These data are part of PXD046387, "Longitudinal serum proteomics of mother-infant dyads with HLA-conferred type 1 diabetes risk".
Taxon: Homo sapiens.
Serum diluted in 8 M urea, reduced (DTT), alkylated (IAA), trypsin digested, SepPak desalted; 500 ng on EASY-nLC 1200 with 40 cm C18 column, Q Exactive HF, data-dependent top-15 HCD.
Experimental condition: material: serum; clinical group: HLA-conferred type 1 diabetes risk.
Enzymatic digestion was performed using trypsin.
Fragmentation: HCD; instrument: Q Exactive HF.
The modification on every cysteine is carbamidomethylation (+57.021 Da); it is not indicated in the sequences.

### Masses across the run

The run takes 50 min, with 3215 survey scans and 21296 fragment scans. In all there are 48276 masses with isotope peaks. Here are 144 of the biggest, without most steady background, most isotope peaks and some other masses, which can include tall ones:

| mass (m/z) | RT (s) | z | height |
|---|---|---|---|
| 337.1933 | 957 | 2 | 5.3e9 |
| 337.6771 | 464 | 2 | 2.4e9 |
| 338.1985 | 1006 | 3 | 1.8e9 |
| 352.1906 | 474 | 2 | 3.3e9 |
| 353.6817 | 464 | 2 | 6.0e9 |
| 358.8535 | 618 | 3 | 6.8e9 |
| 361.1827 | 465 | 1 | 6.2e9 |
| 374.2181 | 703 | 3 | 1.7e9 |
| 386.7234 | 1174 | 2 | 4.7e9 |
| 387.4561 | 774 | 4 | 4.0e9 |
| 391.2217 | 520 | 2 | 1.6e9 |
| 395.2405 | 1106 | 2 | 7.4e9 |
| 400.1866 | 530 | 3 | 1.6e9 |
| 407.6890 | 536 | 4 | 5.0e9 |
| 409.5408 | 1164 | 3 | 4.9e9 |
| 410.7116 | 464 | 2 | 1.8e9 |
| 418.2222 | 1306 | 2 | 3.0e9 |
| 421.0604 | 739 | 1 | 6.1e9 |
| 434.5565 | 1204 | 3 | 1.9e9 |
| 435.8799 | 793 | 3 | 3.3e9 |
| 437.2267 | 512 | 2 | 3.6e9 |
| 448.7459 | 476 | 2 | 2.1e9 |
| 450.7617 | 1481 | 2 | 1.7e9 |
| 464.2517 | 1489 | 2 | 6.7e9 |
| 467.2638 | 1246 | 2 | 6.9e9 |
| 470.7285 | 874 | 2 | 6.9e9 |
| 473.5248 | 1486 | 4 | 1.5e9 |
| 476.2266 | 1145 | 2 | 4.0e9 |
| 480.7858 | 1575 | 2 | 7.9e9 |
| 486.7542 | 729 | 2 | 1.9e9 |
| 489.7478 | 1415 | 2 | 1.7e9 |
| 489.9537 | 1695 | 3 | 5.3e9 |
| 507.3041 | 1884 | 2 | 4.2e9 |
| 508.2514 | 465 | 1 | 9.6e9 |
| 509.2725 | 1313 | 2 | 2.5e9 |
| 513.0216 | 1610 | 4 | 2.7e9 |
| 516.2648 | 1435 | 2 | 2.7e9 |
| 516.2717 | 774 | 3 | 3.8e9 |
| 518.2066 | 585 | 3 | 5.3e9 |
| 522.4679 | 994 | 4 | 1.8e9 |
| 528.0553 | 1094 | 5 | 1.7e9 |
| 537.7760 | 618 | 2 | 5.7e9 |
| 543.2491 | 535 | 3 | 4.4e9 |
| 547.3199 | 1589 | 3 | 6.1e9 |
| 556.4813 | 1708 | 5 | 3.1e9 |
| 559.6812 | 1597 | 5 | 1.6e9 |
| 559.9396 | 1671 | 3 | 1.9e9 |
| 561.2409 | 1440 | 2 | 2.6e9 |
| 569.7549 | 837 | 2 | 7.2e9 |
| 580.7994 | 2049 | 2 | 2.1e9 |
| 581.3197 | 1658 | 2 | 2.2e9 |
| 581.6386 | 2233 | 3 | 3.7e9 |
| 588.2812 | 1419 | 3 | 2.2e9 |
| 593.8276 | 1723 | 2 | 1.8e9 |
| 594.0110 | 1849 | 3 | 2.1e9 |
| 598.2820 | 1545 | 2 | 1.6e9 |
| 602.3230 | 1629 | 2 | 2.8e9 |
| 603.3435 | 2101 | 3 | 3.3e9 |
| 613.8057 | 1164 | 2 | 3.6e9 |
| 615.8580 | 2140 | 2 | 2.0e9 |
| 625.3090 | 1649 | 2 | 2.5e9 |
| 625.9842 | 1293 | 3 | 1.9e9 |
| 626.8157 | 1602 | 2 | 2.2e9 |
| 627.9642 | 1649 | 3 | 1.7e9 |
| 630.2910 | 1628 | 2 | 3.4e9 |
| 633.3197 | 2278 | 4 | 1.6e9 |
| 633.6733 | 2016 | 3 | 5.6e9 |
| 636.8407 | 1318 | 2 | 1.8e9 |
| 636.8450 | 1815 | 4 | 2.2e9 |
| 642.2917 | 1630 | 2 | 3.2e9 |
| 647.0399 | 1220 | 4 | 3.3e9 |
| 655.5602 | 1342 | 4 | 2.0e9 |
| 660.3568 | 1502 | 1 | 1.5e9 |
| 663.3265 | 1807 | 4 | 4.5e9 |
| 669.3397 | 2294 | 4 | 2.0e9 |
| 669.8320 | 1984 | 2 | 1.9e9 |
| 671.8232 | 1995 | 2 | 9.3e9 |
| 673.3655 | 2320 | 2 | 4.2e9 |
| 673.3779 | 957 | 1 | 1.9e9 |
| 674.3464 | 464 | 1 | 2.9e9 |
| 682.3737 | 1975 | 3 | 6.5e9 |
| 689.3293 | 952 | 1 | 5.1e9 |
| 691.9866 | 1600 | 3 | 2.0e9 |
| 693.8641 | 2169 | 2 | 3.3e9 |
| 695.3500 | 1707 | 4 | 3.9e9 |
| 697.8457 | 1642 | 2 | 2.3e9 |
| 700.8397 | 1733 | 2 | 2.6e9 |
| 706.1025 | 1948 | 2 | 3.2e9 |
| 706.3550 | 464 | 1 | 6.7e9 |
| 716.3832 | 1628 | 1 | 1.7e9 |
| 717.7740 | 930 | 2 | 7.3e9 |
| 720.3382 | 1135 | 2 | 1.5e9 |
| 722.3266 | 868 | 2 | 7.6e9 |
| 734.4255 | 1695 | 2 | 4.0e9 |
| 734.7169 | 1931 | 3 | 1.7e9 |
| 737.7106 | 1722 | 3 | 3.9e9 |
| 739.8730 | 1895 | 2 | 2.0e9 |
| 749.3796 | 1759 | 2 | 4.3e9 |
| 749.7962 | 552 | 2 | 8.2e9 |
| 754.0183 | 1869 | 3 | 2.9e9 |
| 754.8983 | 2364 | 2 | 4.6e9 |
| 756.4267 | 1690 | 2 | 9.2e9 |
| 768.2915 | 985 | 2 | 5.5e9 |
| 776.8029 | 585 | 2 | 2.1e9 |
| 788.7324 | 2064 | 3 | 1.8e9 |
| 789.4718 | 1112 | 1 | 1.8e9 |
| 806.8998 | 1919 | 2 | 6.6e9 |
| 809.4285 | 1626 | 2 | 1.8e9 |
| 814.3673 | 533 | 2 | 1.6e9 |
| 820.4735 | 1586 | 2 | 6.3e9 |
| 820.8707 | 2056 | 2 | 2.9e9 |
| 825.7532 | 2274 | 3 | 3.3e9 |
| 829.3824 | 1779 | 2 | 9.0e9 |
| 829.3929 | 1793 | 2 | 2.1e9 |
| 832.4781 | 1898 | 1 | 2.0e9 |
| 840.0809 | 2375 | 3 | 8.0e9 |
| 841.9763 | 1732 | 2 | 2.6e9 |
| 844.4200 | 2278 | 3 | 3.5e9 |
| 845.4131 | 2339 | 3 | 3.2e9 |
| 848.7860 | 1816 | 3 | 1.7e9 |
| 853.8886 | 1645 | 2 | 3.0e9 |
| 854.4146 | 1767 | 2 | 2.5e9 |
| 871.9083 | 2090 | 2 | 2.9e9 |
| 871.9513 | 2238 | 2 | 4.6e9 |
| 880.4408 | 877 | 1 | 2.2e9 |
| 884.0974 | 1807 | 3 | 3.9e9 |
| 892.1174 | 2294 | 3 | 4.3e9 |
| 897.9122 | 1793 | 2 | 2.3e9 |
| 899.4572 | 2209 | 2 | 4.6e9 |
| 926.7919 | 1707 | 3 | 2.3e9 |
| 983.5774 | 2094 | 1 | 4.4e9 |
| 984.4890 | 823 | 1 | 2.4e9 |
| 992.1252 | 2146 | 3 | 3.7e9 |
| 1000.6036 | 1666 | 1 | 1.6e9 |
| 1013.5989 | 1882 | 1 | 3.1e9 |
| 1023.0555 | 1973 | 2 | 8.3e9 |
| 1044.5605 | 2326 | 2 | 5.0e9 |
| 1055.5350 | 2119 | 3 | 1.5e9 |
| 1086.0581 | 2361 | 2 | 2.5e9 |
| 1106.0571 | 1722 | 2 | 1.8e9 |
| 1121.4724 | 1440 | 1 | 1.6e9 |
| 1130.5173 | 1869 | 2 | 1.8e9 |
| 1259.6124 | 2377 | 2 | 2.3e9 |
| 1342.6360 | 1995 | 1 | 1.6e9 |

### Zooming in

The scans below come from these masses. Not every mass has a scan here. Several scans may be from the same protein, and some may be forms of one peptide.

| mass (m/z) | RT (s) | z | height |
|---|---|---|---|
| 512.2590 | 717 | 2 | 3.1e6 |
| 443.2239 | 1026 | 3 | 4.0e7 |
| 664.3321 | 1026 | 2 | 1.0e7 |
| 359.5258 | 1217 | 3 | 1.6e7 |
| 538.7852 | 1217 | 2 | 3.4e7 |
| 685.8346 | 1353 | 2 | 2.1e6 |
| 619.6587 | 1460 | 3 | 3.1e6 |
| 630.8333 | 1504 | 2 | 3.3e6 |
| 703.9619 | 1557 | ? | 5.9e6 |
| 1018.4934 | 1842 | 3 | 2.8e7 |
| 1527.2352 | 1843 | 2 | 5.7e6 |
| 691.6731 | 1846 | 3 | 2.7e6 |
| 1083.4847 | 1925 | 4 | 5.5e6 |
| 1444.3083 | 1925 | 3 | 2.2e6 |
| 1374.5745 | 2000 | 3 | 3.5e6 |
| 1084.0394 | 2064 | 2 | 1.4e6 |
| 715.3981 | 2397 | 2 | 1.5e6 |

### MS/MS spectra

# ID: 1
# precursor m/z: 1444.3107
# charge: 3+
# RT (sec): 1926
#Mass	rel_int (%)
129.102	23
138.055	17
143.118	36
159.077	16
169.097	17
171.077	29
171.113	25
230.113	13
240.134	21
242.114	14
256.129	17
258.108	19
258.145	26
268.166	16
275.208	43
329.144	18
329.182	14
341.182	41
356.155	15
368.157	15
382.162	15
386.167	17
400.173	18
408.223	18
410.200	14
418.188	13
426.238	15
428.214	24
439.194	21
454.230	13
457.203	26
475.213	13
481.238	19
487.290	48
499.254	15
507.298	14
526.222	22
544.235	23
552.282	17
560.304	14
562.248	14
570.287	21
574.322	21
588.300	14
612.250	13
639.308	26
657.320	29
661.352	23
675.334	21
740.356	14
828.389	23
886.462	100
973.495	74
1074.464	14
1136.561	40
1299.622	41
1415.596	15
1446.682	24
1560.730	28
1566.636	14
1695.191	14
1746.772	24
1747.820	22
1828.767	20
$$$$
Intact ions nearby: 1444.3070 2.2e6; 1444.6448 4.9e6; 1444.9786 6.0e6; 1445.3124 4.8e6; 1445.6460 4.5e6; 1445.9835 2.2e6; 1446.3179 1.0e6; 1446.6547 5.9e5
Ions assigned: 275.208 y2, 487.290 y4, 574.322 y5, 661.352 y6, 886.462 y8, 973.495 y9, 1136.561 y10, 1299.622 y11, 1446.682 y12, 1560.730 y13, 1566.636 y26++, 171.113 b2, 258.145 b3, 588.300 b7, 675.334 b8, 129.102 y1-H2O, 240.134 b3-H2O, 341.182 b4-H2O, 428.214 b5-H2O, 499.254 b6-H2O, 570.287 b7-H2O, 657.320 b8-H2O, 143.118 a2, 560.304 a7, 159.077 internal-SA, 169.097 internal-PA, 230.113 internal-SAA, 256.129 internal-ASP, 268.166 internal-PAV, 329.182 internal-AVGT, 426.238 internal-PAVGT
Best candidate: GISTSAASPAVGTVGMDMDEDDDFSKWNFYYSPQSSPDKK - very likely, 90%

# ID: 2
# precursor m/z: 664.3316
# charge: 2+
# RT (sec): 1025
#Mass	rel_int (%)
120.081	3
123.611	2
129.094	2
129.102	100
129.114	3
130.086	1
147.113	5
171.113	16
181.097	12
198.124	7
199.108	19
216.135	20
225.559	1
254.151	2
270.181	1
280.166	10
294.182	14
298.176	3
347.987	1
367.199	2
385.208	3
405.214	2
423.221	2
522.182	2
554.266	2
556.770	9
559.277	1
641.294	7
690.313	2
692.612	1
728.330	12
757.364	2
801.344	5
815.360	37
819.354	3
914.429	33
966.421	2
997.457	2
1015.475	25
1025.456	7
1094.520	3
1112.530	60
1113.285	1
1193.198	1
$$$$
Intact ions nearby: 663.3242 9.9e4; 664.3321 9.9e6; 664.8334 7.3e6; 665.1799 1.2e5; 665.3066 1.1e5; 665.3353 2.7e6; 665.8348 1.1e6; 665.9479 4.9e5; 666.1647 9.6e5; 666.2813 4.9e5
Ions assigned: 147.113 y1, 294.182 y2, 423.221 y3, 554.266 y4, 641.294 y5, 728.330 y6, 815.360 y7, 914.429 y8, 1015.475 y9, 1112.530 y10, 556.770 y10++, 216.135 b2, 129.102 y1-H2O, 130.086 y1-NH3, 405.214 y3-H2O, 997.457 y9-H2O, 1094.520 y10-H2O, 198.124 b2-H2O, 199.108 b2-NH3, 757.364 b8-NH3, 280.166 internal-PTV-H2O, 298.176 internal-PTV, 385.208 internal-PTVS, 120.081 Imm-F
Best candidate: SKPTVSSSMEFK - near certain, 99%

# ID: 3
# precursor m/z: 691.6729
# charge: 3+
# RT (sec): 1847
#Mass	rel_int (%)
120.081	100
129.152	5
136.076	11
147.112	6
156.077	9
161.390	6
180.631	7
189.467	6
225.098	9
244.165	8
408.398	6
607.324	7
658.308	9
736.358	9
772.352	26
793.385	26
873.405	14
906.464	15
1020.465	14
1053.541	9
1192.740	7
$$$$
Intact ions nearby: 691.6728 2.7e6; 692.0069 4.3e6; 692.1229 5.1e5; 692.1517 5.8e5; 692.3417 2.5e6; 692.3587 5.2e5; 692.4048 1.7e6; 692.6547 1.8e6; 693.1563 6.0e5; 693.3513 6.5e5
Ions assigned: 147.112 y1, 658.308 y6, 772.352 y7, 873.405 y8, 1020.465 y9, 607.324 b5, 736.358 b6, 793.385 b7, 906.464 b8, 1053.541 b9, 225.098 a2, 120.081 Imm-F
Best candidate: N(+0.98)HLQLEGLFFTNGEHTSK - very likely, 90%; alternatively NHLQ(+0.98)LEGLFFTNGEHTSK - long shot, 5%
Too few site-determining ions to place the modification firmly.

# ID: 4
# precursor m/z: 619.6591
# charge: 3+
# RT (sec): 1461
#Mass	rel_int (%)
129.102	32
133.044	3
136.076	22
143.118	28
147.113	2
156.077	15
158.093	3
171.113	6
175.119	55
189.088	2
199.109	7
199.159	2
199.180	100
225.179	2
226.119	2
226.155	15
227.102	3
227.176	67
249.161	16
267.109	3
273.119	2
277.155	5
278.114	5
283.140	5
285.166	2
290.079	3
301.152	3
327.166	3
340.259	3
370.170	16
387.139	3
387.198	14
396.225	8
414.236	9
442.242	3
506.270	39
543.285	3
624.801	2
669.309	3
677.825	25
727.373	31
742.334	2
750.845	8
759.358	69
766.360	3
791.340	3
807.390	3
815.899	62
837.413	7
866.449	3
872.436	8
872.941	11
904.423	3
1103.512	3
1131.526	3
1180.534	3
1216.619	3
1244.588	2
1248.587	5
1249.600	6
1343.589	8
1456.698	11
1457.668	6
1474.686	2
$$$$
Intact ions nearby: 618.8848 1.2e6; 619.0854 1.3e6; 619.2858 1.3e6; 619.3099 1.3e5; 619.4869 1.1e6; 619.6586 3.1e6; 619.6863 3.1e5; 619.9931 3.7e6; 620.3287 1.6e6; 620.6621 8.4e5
Ions assigned: 175.119 y1, 387.198 y3, 543.285 y5, 727.373 y7, 442.242 y8++, 506.270 y9++, 677.825 y12++, 759.358 y13++, 815.899 y14++, 872.436 y15++, 227.176 b2, 340.259 b3, 158.093 y1-NH3, 273.119 y2-NH3, 370.170 y3-NH3, 866.449 y8-NH3, 669.309 y12-NH3++, 750.845 y13-NH3++, 807.390 y14-NH3++, 199.180 a2, 249.161 internal-IY-CO, 277.155 internal-IY, 285.166 internal-QR, 136.076 Imm-Y, 872.941 y15++ 13C
Best candidate: LLIYS(+27.99)NNQRPSGVPDR - very likely, 85%

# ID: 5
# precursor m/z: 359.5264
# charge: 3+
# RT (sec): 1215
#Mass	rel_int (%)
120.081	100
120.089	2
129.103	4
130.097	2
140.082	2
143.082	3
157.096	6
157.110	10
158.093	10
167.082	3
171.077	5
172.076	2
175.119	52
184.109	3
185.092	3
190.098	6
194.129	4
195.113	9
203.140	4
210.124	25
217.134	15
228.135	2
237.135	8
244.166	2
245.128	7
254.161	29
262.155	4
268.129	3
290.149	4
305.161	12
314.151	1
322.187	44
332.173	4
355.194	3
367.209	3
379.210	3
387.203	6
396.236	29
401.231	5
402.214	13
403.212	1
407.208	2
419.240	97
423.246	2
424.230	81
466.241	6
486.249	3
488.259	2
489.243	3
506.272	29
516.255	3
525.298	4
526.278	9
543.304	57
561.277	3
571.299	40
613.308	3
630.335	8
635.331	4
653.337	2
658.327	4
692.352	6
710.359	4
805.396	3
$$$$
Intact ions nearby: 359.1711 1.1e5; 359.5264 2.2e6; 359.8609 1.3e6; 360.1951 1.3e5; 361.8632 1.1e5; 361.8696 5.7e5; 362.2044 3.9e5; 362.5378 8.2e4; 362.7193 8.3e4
Ions assigned: 175.119 y1, 322.187 y2, 419.240 y3, 210.124 y3++, 506.272 y4, 571.299 b5, 157.110 y1-H2O, 158.093 y1-NH3, 305.161 y2-NH3, 401.231 y3-H2O, 402.214 y3-NH3, 488.259 y4-H2O, 489.243 y4-NH3, 245.128 y4-NH3++, 543.304 a5, 157.096 internal-PS-CO, 167.082 internal-PS-H2O, 185.092 internal-PS, 403.212 internal-VRM(+15.99), 120.081 Imm-F
Best candidate: AVRM(+15.99)PSPFR - very likely, 95%

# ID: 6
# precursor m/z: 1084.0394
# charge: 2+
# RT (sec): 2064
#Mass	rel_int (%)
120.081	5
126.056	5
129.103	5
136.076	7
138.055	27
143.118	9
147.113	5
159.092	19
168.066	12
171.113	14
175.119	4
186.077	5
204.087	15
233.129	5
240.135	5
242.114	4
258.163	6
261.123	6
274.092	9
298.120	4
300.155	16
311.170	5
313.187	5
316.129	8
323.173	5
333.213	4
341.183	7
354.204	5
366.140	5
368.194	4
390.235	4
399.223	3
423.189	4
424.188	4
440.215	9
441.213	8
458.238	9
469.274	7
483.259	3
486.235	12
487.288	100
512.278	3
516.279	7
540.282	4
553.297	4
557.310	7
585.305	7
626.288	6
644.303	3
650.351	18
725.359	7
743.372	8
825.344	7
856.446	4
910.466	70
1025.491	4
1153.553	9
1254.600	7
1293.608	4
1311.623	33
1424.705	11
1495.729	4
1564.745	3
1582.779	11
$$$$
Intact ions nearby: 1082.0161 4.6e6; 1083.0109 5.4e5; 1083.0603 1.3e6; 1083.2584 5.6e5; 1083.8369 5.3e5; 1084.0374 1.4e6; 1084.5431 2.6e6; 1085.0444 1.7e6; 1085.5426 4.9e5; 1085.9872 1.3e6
Ions assigned: 147.113 y1, 333.213 y3, 390.235 y4, 487.288 y5, 650.351 y6, 910.466 y8, 1025.491 y9, 1153.553 y11, 1254.600 y12, 1311.623 y13, 1424.705 y14, 1495.729 y15, 1582.779 y16, 171.113 b2, 300.155 b3, 486.235 b4, 585.305 b5, 743.372 b7, 129.103 y1-H2O, 469.274 y5-H2O, 1293.608 y13-H2O, 725.359 b7-H2O, 143.118 a2, 458.238 a4, 557.310 a5, 233.129 internal-PY-CO, 242.114 internal-PGS, 261.123 internal-PY, 298.120 internal-EW-H2O, 316.129 internal-EW, 341.183 internal-PGSV, 424.188 internal-PYY, 136.076 Imm-Y, 159.092 Imm-W
Best candidate: GLEWVSAIGTAGDPYYPGSVK - near certain, 99%

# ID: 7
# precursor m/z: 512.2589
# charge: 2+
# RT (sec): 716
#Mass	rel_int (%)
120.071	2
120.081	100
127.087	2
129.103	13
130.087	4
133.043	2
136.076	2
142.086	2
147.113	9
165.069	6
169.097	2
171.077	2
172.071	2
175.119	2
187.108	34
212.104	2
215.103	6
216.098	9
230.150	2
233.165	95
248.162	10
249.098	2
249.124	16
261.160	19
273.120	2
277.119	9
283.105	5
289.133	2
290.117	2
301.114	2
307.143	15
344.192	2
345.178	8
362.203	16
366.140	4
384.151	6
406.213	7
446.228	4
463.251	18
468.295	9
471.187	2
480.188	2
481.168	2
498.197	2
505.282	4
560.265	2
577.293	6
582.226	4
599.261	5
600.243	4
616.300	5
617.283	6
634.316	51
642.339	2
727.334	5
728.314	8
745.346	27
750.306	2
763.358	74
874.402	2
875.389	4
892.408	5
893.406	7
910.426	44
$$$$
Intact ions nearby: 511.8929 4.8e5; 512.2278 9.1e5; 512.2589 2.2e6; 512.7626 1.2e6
Ions assigned: 147.113 y1, 248.162 y2, 362.203 y3, 463.251 y4, 577.293 y5, 634.316 y6, 763.358 y7, 910.426 y8, 261.160 b2, 129.103 y1-H2O, 130.087 y1-NH3, 230.150 y2-H2O, 344.192 y3-H2O, 345.178 y3-NH3, 446.228 y4-NH3, 560.265 y5-NH3, 616.300 y6-H2O, 617.283 y6-NH3, 745.346 y7-H2O, 892.408 y8-H2O, 893.406 y8-NH3, 233.165 a2, 172.071 internal-GN, 216.098 internal-NT, 249.124 internal-FE-CO, 273.120 internal-GNT, 277.119 internal-FE, 283.105 internal-EGN-H2O, 301.114 internal-EGN, 120.081 Imm-F
Best candidate: IFEGNTNTK - near certain, 99%

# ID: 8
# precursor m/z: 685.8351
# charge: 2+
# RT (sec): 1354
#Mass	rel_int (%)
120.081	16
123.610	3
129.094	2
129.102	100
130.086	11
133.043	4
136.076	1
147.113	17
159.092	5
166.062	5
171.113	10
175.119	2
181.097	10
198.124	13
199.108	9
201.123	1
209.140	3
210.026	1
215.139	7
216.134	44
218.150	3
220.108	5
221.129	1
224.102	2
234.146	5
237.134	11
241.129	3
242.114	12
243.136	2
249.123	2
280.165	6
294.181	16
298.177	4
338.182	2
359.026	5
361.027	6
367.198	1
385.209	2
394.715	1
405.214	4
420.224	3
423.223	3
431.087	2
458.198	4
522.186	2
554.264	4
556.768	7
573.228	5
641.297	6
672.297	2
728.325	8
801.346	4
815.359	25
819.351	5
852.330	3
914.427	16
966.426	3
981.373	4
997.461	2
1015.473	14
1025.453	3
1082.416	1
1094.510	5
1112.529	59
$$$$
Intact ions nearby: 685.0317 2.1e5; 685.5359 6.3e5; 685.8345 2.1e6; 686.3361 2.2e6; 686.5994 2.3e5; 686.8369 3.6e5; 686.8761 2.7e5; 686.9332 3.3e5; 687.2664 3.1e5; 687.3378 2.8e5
Relative to scan 2, this peptide measures about 43.01 Da heavier. Shared peaks include scan 2's y4, y5, y6, y7, y8, y9, y10 and y10++.
Ions assigned: 147.113 y1, 294.181 y2, 423.223 y3, 554.264 y4, 641.297 y5, 728.325 y6, 815.359 y7, 914.427 y8, 1015.473 y9, 1112.529 y10, 556.768 y10++, 129.102 y1-H2O, 130.086 y1-NH3, 405.214 y3-H2O, 997.461 y9-H2O, 1094.510 y10-H2O, 241.129 b2-H2O, 242.114 b2-NH3, 338.182 b3-H2O, 171.113 internal-PT-CO, 181.097 internal-PT-H2O, 199.108 internal-PT, 201.123 internal-TV, 280.165 internal-PTV-H2O, 298.177 internal-PTV, 385.209 internal-PTVS, 120.081 Imm-F
Best candidate: (+43.01)-SKPTVSSSMEFK - very likely, 85%; alternatively SK(+43.01)PTVSSSMEFK - long shot, 5%
Too few site-determining ions to place the modification firmly.

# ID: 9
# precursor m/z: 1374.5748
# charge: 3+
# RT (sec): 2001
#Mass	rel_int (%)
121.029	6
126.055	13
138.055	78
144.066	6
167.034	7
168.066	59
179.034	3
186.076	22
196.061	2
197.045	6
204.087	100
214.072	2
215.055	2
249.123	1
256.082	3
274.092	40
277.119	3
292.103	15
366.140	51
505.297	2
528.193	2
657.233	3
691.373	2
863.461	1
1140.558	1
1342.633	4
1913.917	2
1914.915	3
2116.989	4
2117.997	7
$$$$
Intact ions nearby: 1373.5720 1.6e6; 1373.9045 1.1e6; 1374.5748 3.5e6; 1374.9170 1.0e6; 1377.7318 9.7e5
Ions assigned: 505.297 y5, 691.373 y6, 863.461 y8, 1140.558 y10, 277.119 b2, 249.123 a2, 138.055 HexNAc fragment oxonium, 144.066 HexNAc fragment oxonium, 168.066 HexNAc-2H2O oxonium, 186.076 HexNAc-H2O oxonium, 204.087 HexNAc oxonium, 274.092 NeuAc-H2O oxonium, 292.103 NeuAc oxonium, 366.140 HexHexNAc oxonium, 528.193 Hex2HexNAc oxonium, 657.233 HexHexNAcNeuAc oxonium, 1913.917 Y0, 2116.989 Y1, 1914.915 Y0 13C, 2117.997 Y1 13C
Best candidate: FEVDSPVYNATWSASLK, glycosylated (about 2206 Da of glycan, composition uncertain), taking the precursor as the M+2 isotope peak - very likely, 90%

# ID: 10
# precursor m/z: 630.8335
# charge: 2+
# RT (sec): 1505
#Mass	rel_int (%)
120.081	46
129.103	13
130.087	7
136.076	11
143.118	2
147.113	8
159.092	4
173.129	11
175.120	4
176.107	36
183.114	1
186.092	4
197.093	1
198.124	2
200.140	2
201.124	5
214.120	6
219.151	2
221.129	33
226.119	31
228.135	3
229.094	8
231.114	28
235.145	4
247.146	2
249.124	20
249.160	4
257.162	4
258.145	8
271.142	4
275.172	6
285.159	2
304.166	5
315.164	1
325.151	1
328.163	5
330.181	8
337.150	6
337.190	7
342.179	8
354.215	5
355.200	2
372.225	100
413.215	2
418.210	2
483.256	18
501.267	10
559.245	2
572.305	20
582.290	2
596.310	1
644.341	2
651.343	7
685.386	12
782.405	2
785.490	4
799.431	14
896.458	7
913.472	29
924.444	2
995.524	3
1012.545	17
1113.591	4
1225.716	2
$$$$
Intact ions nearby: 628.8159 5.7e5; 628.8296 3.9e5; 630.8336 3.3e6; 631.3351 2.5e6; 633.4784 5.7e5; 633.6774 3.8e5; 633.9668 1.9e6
Ions assigned: 147.113 y1, 275.172 y2, 372.225 y3, 501.267 y4, 572.305 y5, 685.386 y6, 799.431 y7, 913.472 y8, 1012.545 y9, 1113.591 y10, 249.124 b2, 129.103 y1-H2O, 130.087 y1-NH3, 257.162 y2-H2O, 258.145 y2-NH3, 354.215 y3-H2O, 355.200 y3-NH3, 483.256 y4-H2O, 782.405 y7-NH3, 995.524 y9-NH3, 231.114 b2-H2O, 330.181 b3-H2O, 221.129 a2, 173.129 internal-TV-CO, 183.114 internal-TV-H2O, 198.124 internal-PQ-CO, 200.140 internal-NL-CO, 201.124 internal-TV, 214.120 internal-VN, 226.119 internal-PQ, 228.135 internal-NL, 229.094 internal-NN, 315.164 internal-TVN, 328.163 internal-VNN, 342.179 internal-NNL, 413.215 internal-NNLA, 120.081 Imm-F
Best candidate: FTVNNLAEPQK - near certain, 99%

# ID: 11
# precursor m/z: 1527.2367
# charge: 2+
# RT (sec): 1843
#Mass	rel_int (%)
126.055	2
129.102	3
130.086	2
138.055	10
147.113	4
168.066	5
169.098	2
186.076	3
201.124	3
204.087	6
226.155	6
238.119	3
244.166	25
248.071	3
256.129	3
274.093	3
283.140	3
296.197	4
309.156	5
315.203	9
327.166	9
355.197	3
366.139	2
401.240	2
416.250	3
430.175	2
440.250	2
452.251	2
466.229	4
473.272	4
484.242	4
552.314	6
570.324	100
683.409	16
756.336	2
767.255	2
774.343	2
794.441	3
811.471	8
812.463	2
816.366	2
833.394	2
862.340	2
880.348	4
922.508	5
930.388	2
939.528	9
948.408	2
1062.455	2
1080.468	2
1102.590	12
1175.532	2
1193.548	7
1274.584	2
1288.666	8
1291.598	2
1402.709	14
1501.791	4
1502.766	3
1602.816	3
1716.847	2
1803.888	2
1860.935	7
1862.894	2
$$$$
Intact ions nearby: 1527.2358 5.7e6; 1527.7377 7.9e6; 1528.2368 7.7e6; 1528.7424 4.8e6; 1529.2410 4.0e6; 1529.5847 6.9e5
Ions assigned: 147.113 y1, 244.166 y2, 315.203 y3, 416.250 y4, 473.272 y5, 570.324 y6, 683.409 y7, 811.471 y8, 939.528 y9, 1102.590 y10, 1288.666 y11, 1402.709 y12, 1501.791 y13, 1602.816 y14, 1803.888 y16, 1860.935 y17, 201.124 b2, 401.240 b4, 1080.468 b11, 1193.548 b12, 129.102 y1-H2O, 130.086 y1-NH3, 226.155 y2-H2O, 552.314 y6-H2O, 794.441 y8-NH3, 922.508 y9-NH3, 296.197 b3-H2O, 774.343 b8-H2O, 948.408 b10-H2O, 1062.455 b11-H2O, 1175.532 b12-H2O, 169.098 internal-AP, 238.119 internal-PGT-H2O, 248.071 internal-SC, 256.129 internal-PGT, 327.166 internal-PGTA
Best candidate: VTISCSGSSSNIGSNTVNWYQQLPGTAPK - near certain, 99%

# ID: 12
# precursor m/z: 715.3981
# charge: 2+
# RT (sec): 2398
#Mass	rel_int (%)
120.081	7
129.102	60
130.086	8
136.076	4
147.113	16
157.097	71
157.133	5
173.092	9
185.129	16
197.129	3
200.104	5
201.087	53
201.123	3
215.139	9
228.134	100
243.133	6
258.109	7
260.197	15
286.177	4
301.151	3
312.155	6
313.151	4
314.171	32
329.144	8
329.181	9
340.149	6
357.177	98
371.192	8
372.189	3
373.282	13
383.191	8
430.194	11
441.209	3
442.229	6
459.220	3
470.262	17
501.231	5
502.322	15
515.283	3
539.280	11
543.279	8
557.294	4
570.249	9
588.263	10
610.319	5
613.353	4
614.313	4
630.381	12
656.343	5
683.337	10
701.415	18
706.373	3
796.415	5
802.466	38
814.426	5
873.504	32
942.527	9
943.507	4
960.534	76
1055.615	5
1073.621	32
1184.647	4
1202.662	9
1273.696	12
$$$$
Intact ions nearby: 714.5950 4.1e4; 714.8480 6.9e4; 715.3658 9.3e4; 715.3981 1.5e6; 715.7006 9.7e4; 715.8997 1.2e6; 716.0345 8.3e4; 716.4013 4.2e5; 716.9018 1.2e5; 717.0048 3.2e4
Ions assigned: 147.113 y1, 260.197 y2, 373.282 y3, 502.322 y4, 630.381 y5, 701.415 y6, 802.466 y7, 873.504 y8, 960.534 y9, 1073.621 y10, 1202.662 y11, 1273.696 y12, 157.097 b1, 228.134 b2, 357.177 b3, 470.262 b4, 557.294 b5, 130.086 y1-NH3, 613.353 y5-NH3, 942.527 y9-H2O, 943.507 y9-NH3, 1055.615 y10-H2O, 1184.647 y11-H2O, 539.280 b5-H2O, 610.319 b6-H2O, 129.102 a1, 329.181 a3, 173.092 internal-AT, 200.104 internal-AQ, 201.087 internal-AE, 201.123 internal-LS, 215.139 internal-EL-CO, 243.133 internal-EL, 258.109 internal-QE, 301.151 internal-TAQ, 314.171 internal-AEL, 329.144 internal-AQE, 371.192 internal-QEI, 372.189 internal-ATAQ, 430.194 internal-TAQE, 442.229 internal-AQEI
Best candidate: (+43.01)-IAELSATAQEIIK - very likely, 90%

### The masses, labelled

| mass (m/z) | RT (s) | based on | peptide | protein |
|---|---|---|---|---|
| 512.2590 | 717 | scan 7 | IFEGNTNTK | F5 |
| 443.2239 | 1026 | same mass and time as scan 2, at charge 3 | SKPTVSSSMEFK | APOB |
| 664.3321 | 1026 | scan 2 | SKPTVSSSMEFK | APOB |
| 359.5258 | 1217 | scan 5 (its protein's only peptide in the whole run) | AVRM(+15.99)PSPFR | ITPRID2 (rests on one peptide) |
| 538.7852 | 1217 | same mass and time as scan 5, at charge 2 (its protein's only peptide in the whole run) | AVRM(+15.99)PSPFR | ITPRID2 (rests on one peptide) |
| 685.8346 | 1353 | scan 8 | (+43.01)-SKPTVSSSMEFK (site uncertain) | APOB |
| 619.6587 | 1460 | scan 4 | LLIYS(+27.99)NNQRPSGVPDR | IGLV1-44 (or a close relative) |
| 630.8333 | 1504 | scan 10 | FTVNNLAEPQK | F5 |
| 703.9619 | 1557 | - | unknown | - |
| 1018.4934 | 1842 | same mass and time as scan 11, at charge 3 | VTISCSGSSSNIGSNTVNWYQQLPGTAPK | IGLV1-44 |
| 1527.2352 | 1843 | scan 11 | VTISCSGSSSNIGSNTVNWYQQLPGTAPK | IGLV1-44 |
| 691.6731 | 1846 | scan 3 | N(+0.98)HLQLEGLFFTNGEHTSK (site uncertain) | APOB |
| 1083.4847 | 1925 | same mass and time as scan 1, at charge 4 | GISTSAASPAVGTVGMDMDEDDDFSKWNFYYSPQSSPDKK | APOB |
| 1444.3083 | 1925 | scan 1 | GISTSAASPAVGTVGMDMDEDDDFSKWNFYYSPQSSPDKK | APOB |
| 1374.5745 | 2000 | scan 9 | FEVDSPVYNATWSASLK plus an N-glycan near 2206 Da; its composition is open, taking the precursor as the M+2 isotope peak | APOB |
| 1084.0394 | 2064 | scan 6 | GLEWVSAIGTAGDPYYPGSVK | IGHV3-13 |
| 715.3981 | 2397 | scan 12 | (+43.01)-IAELSATAQEIIK | APOB |

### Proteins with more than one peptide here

- Scans 1, 2, 3, 8, 9 and 12: 5 peptides of Apolipoprotein B-100 (APOB, P04114). These scans cover residues 3450-3461, 3569-3586, 3887-3903, 3996-4035 and 4466-4478 of its 4563 residues.
- Scans 4 and 11: 2 peptides of Immunoglobulin lambda variable 1-44 (IGLV1-44, P01699). These scans cover residues 37-81 of its 117 residues. 1 of the peptides could also come from a close relative.
- Scans 7 and 10: 2 peptides of Coagulation factor V (F5, P12259). These scans cover residues 786-796 and 2177-2185 of its 2224 residues.